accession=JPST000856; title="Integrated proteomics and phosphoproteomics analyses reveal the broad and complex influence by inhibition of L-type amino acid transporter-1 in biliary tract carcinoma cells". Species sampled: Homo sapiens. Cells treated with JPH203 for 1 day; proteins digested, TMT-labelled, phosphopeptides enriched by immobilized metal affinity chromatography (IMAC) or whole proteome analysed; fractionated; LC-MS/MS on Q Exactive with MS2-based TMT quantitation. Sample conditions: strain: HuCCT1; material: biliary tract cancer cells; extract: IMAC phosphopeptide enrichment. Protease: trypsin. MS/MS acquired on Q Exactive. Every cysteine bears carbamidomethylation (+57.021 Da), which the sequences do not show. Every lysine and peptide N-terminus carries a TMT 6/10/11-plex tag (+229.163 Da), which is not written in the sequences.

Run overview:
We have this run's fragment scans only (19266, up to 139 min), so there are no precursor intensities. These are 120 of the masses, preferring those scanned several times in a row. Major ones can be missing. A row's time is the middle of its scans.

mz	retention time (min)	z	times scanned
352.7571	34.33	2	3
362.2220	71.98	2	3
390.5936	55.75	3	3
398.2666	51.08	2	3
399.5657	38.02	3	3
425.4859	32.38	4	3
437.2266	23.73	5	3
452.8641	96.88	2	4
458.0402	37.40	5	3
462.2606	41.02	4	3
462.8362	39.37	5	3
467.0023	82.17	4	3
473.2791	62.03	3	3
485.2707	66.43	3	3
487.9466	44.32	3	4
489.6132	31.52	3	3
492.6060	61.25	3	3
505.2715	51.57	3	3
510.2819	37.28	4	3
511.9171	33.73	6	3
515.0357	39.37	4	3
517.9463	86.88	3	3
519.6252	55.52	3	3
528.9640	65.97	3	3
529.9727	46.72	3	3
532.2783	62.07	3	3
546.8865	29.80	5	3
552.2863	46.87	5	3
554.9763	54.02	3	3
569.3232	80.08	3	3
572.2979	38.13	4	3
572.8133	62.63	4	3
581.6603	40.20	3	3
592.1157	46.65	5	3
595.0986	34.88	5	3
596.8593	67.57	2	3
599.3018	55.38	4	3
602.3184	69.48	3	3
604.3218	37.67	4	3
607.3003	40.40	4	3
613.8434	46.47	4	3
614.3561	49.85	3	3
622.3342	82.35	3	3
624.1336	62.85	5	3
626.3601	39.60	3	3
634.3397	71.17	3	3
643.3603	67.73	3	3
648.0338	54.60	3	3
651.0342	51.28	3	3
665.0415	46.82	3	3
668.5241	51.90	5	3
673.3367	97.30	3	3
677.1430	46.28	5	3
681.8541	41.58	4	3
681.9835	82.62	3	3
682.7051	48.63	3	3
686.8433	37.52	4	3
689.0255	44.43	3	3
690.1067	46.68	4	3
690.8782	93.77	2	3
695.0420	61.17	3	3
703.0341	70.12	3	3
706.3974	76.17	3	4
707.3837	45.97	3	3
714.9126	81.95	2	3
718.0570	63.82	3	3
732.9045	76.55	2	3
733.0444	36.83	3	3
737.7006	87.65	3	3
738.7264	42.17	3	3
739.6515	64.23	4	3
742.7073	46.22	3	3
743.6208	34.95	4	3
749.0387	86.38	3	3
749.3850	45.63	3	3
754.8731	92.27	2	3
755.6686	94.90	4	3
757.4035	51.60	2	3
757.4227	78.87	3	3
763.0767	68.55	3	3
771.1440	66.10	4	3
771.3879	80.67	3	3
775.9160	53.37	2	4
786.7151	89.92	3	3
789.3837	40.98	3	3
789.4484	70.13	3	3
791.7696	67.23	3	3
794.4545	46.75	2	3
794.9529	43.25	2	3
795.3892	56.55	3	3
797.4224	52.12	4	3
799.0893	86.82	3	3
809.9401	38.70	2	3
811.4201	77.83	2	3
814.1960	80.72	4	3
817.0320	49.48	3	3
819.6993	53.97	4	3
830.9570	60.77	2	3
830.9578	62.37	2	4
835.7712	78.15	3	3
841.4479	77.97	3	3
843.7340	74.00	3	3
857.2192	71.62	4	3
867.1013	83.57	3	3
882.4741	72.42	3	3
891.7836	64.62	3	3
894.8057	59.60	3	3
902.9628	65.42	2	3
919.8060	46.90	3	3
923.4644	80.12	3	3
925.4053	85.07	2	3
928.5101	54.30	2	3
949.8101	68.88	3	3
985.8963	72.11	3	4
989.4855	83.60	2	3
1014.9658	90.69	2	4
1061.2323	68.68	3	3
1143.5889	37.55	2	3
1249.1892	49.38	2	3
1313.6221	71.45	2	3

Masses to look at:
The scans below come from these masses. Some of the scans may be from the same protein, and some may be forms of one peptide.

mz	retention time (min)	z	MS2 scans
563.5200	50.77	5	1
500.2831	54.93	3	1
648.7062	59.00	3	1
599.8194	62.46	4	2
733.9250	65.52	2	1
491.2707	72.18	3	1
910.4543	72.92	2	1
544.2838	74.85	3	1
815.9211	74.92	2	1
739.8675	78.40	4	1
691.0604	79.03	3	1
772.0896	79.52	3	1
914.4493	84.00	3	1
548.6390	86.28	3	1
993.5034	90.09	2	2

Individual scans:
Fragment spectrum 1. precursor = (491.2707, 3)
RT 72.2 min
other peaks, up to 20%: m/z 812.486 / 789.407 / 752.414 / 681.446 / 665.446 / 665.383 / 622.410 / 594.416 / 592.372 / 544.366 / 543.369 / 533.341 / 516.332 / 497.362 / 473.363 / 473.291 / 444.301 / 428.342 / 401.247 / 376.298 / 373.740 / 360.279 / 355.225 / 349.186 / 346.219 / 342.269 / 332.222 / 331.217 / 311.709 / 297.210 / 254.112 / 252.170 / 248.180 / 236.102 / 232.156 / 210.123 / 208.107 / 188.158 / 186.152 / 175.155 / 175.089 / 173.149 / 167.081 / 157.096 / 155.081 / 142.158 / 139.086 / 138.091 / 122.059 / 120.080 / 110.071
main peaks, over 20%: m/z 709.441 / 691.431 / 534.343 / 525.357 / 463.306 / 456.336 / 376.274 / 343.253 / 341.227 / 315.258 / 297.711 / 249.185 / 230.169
Ion assignments:
230.17 → cleaved tag
232.16 → y2^2
315.26 → a1
343.25 → b1
376.27 → y1
428.34 → a2
456.34 → b2
463.31 → y2
516.33 → y3-H2O
525.36 → b3-H3PO4
534.34 → y3
622.41 → b4-H3PO4
665.38 → y4
709.44 → b5-H3PO4
752.41 → y5
789.41 → b5-H2O
Putative IDs:
* ILS[+79.9663]PSMASK	high

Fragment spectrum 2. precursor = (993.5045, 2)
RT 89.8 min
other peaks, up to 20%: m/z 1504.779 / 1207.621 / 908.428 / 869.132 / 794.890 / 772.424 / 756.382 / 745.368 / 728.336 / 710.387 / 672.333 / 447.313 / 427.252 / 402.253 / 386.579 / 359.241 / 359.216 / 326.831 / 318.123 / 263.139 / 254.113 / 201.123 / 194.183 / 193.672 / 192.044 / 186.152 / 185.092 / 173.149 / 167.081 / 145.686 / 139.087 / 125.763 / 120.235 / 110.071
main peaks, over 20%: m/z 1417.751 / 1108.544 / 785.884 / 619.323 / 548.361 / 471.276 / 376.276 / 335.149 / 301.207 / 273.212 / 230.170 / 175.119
Ion assignments:
175.12 → y1
201.12 → internal SL
230.17 → cleaved tag
273.21 → a1
301.21 → b1
318.12 → y2-NH3
335.15 → y2
402.25 → b2
471.28 → b3-H3PO4
728.34 → y6-NH3
745.37 → y6
908.43 → y7
1108.54 → y9
1207.62 → y10
1417.75 → y12
Putative IDs:
* ATS[+79.9663]PLVSLYPALECR	high

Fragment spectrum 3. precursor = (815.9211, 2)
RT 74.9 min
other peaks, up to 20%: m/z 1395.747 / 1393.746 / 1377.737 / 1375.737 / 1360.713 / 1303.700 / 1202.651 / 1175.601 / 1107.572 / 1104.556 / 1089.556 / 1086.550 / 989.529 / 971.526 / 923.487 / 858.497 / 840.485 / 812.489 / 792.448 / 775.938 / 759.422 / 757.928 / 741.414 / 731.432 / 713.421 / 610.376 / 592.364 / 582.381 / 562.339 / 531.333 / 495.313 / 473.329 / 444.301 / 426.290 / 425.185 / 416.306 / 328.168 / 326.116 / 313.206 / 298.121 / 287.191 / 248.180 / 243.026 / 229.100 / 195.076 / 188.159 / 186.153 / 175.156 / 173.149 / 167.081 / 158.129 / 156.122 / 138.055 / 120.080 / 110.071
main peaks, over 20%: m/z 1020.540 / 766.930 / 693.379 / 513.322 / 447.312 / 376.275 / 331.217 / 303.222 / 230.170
Ion assignments:
229.10 → internal PM
230.17 → cleaved tag
303.22 → a1
328.17 → internal PMV
331.22 → b1
376.28 → y1
416.31 → a2
426.29 → b2-H2O
444.30 → b2
447.31 → y2
513.32 → b3-H3PO4
562.34 → y3
610.38 → b4-H3PO4
693.38 → y4
741.41 → b5-H3PO4
766.93 → precursor-H3PO4^2
792.45 → y5
840.49 → b6-H3PO4
923.49 → y6
971.53 → b7-H3PO4
1020.54 → y7
1086.55 → b8-H3PO4
1089.56 → y8-H3PO4
1202.65 → y9-H3PO4
Putative IDs:
* TIS[+79.9663]PMVMDAK	high

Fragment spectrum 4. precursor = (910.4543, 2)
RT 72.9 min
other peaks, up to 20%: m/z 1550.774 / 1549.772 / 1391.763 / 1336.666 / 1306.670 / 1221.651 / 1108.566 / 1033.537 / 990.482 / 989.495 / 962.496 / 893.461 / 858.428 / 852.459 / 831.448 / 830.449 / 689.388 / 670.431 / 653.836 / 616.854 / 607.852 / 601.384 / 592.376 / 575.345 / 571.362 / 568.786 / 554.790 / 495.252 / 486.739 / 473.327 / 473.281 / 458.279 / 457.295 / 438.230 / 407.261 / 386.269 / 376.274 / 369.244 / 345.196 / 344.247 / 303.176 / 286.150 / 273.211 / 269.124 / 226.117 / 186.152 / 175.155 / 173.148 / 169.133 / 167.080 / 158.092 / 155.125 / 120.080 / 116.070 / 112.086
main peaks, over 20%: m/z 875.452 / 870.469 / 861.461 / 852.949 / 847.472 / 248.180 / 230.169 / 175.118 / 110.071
Ion assignments:
112.09 → immonium R-NH3
120.08 → immonium F
158.09 → y1-NH3
175.12 → y1
230.17 → cleaved tag
286.15 → y2-NH3
303.18 → y2
386.27 → b1
438.23 → b6-H3PO4^2
473.28 → y4
495.25 → b7-H3PO4^2
568.79 → b8-H3PO4^2
592.38 → a3
653.84 → b10-H3PO4^2
689.39 → b4-H3PO4
830.45 → y7-NH3
831.45 → y7-NH3 M+1
847.47 → y7
861.46 → precursor-H3PO4^2
875.45 → b6-H3PO4
962.50 → y8
989.50 → b7-H3PO4
1033.54 → y9
1306.67 → b10-H3PO4
1336.67 → y12-H3PO4
Putative IDs:
* RSFS[+79.9663]ADNFIGIQR	medium
* RS[+79.9663]FSADNFIGIQR	very low

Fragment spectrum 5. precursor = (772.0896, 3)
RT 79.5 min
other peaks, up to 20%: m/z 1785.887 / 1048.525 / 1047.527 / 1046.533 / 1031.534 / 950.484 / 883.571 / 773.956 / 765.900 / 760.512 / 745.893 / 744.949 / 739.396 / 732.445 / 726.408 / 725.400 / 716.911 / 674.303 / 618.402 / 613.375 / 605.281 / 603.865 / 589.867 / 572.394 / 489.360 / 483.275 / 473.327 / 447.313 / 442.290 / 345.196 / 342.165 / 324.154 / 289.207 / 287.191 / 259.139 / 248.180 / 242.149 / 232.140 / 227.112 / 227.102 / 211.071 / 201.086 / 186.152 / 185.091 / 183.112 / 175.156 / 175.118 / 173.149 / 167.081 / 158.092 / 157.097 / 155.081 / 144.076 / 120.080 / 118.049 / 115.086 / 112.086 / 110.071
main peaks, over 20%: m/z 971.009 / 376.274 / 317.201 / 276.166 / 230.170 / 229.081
Ion assignments: nothing assigned
Putative IDs: not identified

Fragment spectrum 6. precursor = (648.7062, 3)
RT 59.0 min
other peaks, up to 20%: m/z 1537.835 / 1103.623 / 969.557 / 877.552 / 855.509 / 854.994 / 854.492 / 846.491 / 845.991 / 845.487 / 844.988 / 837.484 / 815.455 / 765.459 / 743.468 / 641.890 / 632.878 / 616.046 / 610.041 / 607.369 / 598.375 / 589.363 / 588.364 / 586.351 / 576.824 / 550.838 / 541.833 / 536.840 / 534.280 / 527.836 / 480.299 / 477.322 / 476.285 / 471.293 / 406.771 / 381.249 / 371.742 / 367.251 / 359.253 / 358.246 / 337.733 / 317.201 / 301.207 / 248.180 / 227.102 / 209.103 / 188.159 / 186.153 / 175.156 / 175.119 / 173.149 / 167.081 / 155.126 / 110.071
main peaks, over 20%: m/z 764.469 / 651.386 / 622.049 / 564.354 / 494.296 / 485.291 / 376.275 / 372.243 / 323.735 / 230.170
Ion assignments:
227.10 → internal PE
230.17 → cleaved tag
317.20 → b1
337.73 → b2^2
372.24 → b3-H3PO4^2
376.28 → y1
477.32 → y2
485.29 → b5-H3PO4^2
534.28 → b5^2
541.83 → b6-H3PO4^2
564.35 → y3
598.38 → b7-H3PO4^2
616.05 → precursor-H3PO4^3
641.89 → b8-H3PO4^2
651.39 → y4
764.47 → y5
877.55 → y6
Putative IDs:
* SKS[+79.9663]PEILSSTK	high

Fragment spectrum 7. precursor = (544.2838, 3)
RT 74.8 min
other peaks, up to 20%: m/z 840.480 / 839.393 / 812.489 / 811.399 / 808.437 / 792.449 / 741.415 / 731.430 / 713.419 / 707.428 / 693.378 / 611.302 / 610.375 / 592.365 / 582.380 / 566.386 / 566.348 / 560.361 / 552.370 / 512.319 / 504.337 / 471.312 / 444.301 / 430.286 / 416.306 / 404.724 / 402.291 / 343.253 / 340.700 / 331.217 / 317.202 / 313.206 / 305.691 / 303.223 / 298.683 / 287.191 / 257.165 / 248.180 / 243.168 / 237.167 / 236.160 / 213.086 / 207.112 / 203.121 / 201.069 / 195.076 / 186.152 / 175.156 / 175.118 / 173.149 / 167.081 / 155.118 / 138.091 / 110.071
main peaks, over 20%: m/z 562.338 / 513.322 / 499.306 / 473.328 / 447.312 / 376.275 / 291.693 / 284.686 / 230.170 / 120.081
The same neutral mass as scan 3, at another charge and at about the same time. Shared peaks include that scan's b1, b2, y1, y2, y3, y4 and y5.
Ion assignments:
230.17 → cleaved tag
303.22 → a1
331.22 → b1
376.28 → y1
416.31 → a2
430.29 → y2-NH3
444.30 → b2
447.31 → y2
513.32 → b3-H3PO4
562.34 → y3
610.38 → b4-H3PO4
611.30 → b3
693.38 → y4
741.42 → b5-H3PO4
792.45 → y5
811.40 → a5
839.39 → b5
840.48 → b6-H3PO4
Putative IDs:
* TIS[+79.9663]PMVMDAK	high

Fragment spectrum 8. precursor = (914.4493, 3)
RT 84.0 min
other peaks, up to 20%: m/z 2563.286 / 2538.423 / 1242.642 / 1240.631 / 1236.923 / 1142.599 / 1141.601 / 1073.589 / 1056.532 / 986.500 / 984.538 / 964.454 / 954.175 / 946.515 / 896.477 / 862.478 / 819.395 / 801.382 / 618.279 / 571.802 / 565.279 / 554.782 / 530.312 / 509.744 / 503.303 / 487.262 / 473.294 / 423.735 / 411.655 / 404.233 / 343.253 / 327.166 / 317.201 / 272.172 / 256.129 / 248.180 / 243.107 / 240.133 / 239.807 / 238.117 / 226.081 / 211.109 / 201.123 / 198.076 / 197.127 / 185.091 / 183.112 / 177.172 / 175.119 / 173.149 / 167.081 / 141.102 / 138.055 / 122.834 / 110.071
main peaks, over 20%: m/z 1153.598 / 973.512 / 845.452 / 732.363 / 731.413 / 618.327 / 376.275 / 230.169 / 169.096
Ion assignments:
141.10 → internal PA-CO
167.08 → internal SP-H2O
169.10 → internal PA
175.12 → y1
183.11 → internal LS-H2O
185.09 → internal SP
201.12 → internal LS
230.17 → cleaved tag
238.12 → internal SPA-H2O
240.13 → internal PAA
243.11 → internal NQ
256.13 → internal SPA
317.20 → b1
327.17 → internal SPAA
404.23 → b2
503.30 → b3
618.28 → y6-NH3
618.33 → b4
731.41 → b5
732.36 → y7
801.38 → y8-H3PO4
845.45 → b6
973.51 → b7
1056.53 → y11-H3PO4
1141.60 → b9-H2O
1142.60 → b9-H2O M+1
1153.60 → y12-H3PO4
1240.63 → y13-H3PO4
Putative IDs:
* SSVDLNQVSMLSPAALS[+79.9663]PASSSQR	fairly high

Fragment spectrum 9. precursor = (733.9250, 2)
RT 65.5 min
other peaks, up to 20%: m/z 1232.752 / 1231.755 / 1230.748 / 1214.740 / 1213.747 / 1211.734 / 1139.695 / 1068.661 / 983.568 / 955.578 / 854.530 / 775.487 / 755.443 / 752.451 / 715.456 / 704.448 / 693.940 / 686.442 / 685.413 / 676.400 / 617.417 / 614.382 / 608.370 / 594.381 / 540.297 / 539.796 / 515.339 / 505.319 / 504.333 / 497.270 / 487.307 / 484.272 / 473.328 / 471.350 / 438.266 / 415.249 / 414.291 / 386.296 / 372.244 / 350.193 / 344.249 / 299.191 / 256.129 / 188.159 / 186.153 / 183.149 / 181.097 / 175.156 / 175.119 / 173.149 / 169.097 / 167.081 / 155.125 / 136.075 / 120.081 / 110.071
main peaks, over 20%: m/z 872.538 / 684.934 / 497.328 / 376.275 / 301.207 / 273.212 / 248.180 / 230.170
Ion assignments:
169.10 → internal PA
230.17 → cleaved tag
256.13 → internal PAS
273.21 → a1
301.21 → b1
376.28 → y1
386.30 → a2
414.29 → b2
487.31 → y2-NH3
497.27 → internal PASLQ
497.33 → b3-H3PO4
504.33 → y2
594.38 → b4-H3PO4
617.42 → y3
684.93 → precursor-H3PO4^2
686.44 → y4-H2O
704.45 → y4
752.45 → b6-H3PO4
775.49 → y5
854.53 → y6-H2O
872.54 → y6
955.58 → y7-H3PO4
1068.66 → y8-H3PO4
Putative IDs:
* ALT[+79.9663]PASLQK	high

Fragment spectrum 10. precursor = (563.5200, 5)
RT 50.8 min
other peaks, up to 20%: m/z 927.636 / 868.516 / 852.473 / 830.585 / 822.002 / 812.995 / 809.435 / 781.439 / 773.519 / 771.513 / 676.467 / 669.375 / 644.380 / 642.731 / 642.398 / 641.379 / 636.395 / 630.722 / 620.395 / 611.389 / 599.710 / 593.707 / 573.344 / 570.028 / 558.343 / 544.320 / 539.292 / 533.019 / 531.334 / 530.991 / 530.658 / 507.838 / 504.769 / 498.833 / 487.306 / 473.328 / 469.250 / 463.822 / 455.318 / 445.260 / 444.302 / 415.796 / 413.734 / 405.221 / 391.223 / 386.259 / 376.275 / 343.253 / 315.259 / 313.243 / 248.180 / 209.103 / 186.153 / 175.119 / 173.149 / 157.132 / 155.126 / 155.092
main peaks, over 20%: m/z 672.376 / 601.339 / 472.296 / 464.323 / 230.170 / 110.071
Ion assignments:
110.07 → immonium H
209.10 → internal AH
230.17 → cleaved tag
315.26 → a1
343.25 → b1
376.28 → y1
405.22 → b5^2
415.80 → y3^2
444.30 → a2
455.32 → internal KP
464.32 → y4^2
469.25 → b6^2
472.30 → b2
487.31 → internal EK
498.83 → y5-H3PO4^2
504.77 → b7^2
558.34 → internal AEK
573.34 → a3
601.34 → b3
611.39 → y7-H3PO4^2
644.38 → a4
672.38 → b4
781.44 → y14^3
809.44 → b5
830.59 → y3
927.64 → y4
Putative IDs:
* LEEAHQAEKPQS[+79.9663]PPKK	high

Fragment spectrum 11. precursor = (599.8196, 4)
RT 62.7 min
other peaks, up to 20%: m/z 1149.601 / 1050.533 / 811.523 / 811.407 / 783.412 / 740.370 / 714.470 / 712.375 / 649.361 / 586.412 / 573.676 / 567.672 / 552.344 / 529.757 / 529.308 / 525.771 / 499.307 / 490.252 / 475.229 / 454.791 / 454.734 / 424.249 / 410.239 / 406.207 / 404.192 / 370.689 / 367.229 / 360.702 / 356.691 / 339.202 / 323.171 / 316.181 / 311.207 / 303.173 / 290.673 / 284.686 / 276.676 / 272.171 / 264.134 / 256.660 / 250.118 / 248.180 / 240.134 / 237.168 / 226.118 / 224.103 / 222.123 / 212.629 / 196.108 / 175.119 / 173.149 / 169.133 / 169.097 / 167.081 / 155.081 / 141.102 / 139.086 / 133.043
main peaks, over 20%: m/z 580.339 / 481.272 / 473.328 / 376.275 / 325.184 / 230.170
Ion assignments:
133.04 → immonium C(cam)
141.10 → internal AP-CO
155.08 → internal PG
169.10 → internal AP
212.63 → b2^2
226.12 → internal PGA
230.17 → cleaved tag
237.17 → y2^2
240.13 → internal APA
290.67 → b4^2
323.17 → internal PPGA
339.20 → internal PAAV
367.23 → b1
370.69 → b5^2
376.28 → y1
406.21 → b6^2
410.24 → internal PAAVA
424.25 → b2
454.73 → b7^2
454.79 → y7^2
473.33 → y2
481.27 → b3
490.25 → b8^2
525.77 → b9^2
552.34 → a4
580.34 → b4
586.41 → y3
712.38 → a5
714.47 → y5
740.37 → b5
783.41 → a6
811.41 → b6
811.52 → y6
1050.53 → b9
1149.60 → b10
Putative IDs:
* HGGVCAPAAVATS[+79.9663]PPGAIPK	fairly high
* HGGVCAPAAVAT[+79.9663]SPPGAIPK	very low

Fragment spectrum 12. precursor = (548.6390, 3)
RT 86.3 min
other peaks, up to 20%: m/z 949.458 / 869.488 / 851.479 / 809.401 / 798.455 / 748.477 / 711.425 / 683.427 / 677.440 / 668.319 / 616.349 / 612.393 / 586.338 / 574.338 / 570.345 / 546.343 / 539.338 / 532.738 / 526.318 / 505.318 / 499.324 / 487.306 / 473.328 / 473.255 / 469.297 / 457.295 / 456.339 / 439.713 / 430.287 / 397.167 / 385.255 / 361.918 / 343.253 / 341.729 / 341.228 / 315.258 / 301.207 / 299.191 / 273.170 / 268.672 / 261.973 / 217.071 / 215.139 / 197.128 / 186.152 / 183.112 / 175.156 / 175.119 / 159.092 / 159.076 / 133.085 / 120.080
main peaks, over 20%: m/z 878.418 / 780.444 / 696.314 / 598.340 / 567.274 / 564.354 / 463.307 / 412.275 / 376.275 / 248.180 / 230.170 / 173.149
Ion assignments:
159.08 → internal SA
197.13 → internal LT-H2O
215.14 → internal LT
230.17 → cleaved tag
376.28 → y1
397.17 → b1
412.28 → b2-H3PO4
463.31 → y2
469.30 → b3-H3PO4
546.34 → y3-H2O
564.35 → y3
567.27 → b3
598.34 → b4-H3PO4
668.32 → a4
677.44 → y4
696.31 → b4
711.43 → b5-H3PO4
748.48 → y5
798.46 → b6-H3PO4
809.40 → b5
869.49 → b7-H3PO4
878.42 → b6-H2O
949.46 → b7-H2O
Putative IDs:
* S[+79.9663]LGEISALTSK	high

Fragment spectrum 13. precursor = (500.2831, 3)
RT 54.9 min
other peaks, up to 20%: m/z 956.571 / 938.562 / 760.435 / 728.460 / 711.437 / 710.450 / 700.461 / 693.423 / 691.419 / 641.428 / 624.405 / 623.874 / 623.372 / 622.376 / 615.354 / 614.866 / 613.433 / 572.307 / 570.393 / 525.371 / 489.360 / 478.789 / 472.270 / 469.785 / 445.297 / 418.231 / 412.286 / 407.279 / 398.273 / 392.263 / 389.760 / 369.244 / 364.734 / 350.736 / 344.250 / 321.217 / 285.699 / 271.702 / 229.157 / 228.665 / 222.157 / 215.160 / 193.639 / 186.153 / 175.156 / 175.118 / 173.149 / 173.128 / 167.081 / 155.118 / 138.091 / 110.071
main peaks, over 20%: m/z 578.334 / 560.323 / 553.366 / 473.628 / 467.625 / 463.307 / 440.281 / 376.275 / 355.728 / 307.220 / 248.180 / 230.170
Ion assignments:
193.64 → b1^2
229.16 → b2^2
230.17 → cleaved tag
285.70 → b3^2
321.22 → b4^2
355.73 → b5-H3PO4^2
376.28 → y1
440.28 → b2-NH3
445.30 → y2-H2O
463.31 → y2
467.63 → precursor-H3PO4^3
469.79 → b7-H3PO4^2
553.37 → b3-NH3
560.32 → y3-H2O
570.39 → b3
578.33 → y3
613.43 → a4
624.41 → b4-NH3
641.43 → b4
691.42 → y4
710.45 → b5-H3PO4
760.44 → y5-H3PO4
938.56 → b7-H3PO4
Putative IDs:
* RALAS[+79.9663]IDSK	high

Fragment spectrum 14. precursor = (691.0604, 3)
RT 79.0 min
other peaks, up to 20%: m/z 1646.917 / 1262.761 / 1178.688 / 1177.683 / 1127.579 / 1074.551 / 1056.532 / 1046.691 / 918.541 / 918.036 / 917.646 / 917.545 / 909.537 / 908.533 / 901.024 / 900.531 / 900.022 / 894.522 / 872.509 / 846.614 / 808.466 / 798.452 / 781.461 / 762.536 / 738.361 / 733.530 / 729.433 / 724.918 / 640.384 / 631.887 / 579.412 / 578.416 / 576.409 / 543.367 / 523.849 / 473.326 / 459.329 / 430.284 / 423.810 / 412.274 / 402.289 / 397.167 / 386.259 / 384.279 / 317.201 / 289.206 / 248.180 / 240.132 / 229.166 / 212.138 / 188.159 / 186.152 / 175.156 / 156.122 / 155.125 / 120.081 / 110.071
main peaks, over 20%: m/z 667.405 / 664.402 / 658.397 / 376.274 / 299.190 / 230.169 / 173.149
Ion assignments:
230.17 → cleaved tag
376.27 → y1
397.17 → b1
412.27 → b2-H3PO4
423.81 → y3^2
459.33 → y4^2
523.85 → y5^2
631.89 → y7^2
640.38 → b4-H3PO4
658.40 → precursor-H3PO4^3
667.41 → y8^2
724.92 → y9^2
733.53 → y2
738.36 → b4
781.46 → y10^2
798.45 → b6-H3PO4
846.61 → y3
917.65 → y4
1046.69 → y5
1056.53 → b8-H3PO4
1127.58 → b9-H3PO4
1262.76 → y7
Putative IDs:
* S[+79.9663]LLDASEEAIKK	fairly high
* SLLDAS[+79.9663]EEAIKK	very low

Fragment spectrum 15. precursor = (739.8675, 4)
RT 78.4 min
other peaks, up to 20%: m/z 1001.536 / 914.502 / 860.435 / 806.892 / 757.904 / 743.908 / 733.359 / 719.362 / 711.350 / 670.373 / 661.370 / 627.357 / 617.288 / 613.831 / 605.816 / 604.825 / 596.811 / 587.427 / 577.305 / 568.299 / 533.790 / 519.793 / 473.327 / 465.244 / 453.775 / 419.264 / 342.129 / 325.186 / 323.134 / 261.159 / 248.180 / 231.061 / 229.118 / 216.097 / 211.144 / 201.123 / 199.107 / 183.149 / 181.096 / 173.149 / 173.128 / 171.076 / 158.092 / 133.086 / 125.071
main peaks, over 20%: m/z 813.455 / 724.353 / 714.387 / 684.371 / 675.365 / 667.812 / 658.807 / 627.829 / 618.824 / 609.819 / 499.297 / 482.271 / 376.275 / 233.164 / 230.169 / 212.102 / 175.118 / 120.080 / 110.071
Ion assignments:
120.08 → immonium F
158.09 → y1-NH3
173.13 → internal TV-CO
175.12 → y1
201.12 → internal TV
212.10 → internal PN
216.10 → internal SQ
229.12 → internal LD
230.17 → cleaved tag
231.06 → internal DD
233.16 → internal IF-CO
261.16 → internal IF
325.19 → internal PNL
419.26 → b3^2
453.78 → b4-H3PO4^2
482.27 → y4-NH3
499.30 → y4
533.79 → b5-H3PO4^2
577.31 → b6-H3PO4^2
587.43 → b1
617.29 → b6-H2O^2
627.36 → y5
627.83 → b7-H3PO4^2
667.81 → b7-H2O^2
684.37 → b8-H3PO4^2
714.39 → y6
724.35 → b8-H2O^2
733.36 → b8^2
757.90 → b9-H3PO4^2
806.89 → b9^2
813.46 → y7
914.50 → y8
1001.54 → y9
Putative IDs:
* KYSS[+79.9663]CSTIFLDDSTVSQPNLR	medium
* KYS[+79.9663]SCSTIFLDDSTVSQPNLR	very low

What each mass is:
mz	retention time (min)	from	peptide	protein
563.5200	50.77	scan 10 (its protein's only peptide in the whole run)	LEEAHQAEKPQS[+79.9663]PPKK	JARID2 (rests on one peptide)
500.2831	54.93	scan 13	RALAS[+79.9663]IDSK	VCL
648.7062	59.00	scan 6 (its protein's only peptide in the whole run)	SKS[+79.9663]PEILSSTK	IQCC (rests on one peptide)
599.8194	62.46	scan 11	HGGVCAPAAVATS[+79.9663]PPGAIPK (site uncertain)	TACC3
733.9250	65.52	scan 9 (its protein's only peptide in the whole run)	ALT[+79.9663]PASLQK	ANAPC5 (rests on one peptide)
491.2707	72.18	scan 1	ILS[+79.9663]PSMASK	TACC3
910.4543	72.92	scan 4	RSFS[+79.9663]ADNFIGIQR (site uncertain)	CCNYL1
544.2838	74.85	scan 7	TIS[+79.9663]PMVMDAK	VCL
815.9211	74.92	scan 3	TIS[+79.9663]PMVMDAK	VCL
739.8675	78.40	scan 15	KYSS[+79.9663]CSTIFLDDSTVSQPNLR (site uncertain)	CCNYL1
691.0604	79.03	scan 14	S[+79.9663]LLDASEEAIKK (site uncertain)	VCL
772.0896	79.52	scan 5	unknown	-
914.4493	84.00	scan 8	SSVDLNQVSMLSPAALS[+79.9663]PASSSQR	SUPT20H
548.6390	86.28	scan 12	S[+79.9663]LGEISALTSK	VCL
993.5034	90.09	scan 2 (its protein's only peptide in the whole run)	ATS[+79.9663]PLVSLYPALECR	OTUD5 (rests on one peptide)

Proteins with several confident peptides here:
- Scans 1 and 11: 2 peptides of Transforming acidic coiled-coil-containing protein 3 (TACC3, Q9Y6A5). These scans cover residues 69-77 and 238-257 of its 838 residues.
- Scans 3, 7, 12, 13 and 14: 4 peptides of Vinculin (VCL, P18206). These scans cover residues 268-276, 434-444, 721-732 and 793-802 of its 1134 residues.
- Scans 4 and 15: 2 peptides of Cyclin-Y-like protein 1 (CCNYL1, Q8N7R7). These scans cover residues 119-139 and 341-353 of its 359 residues.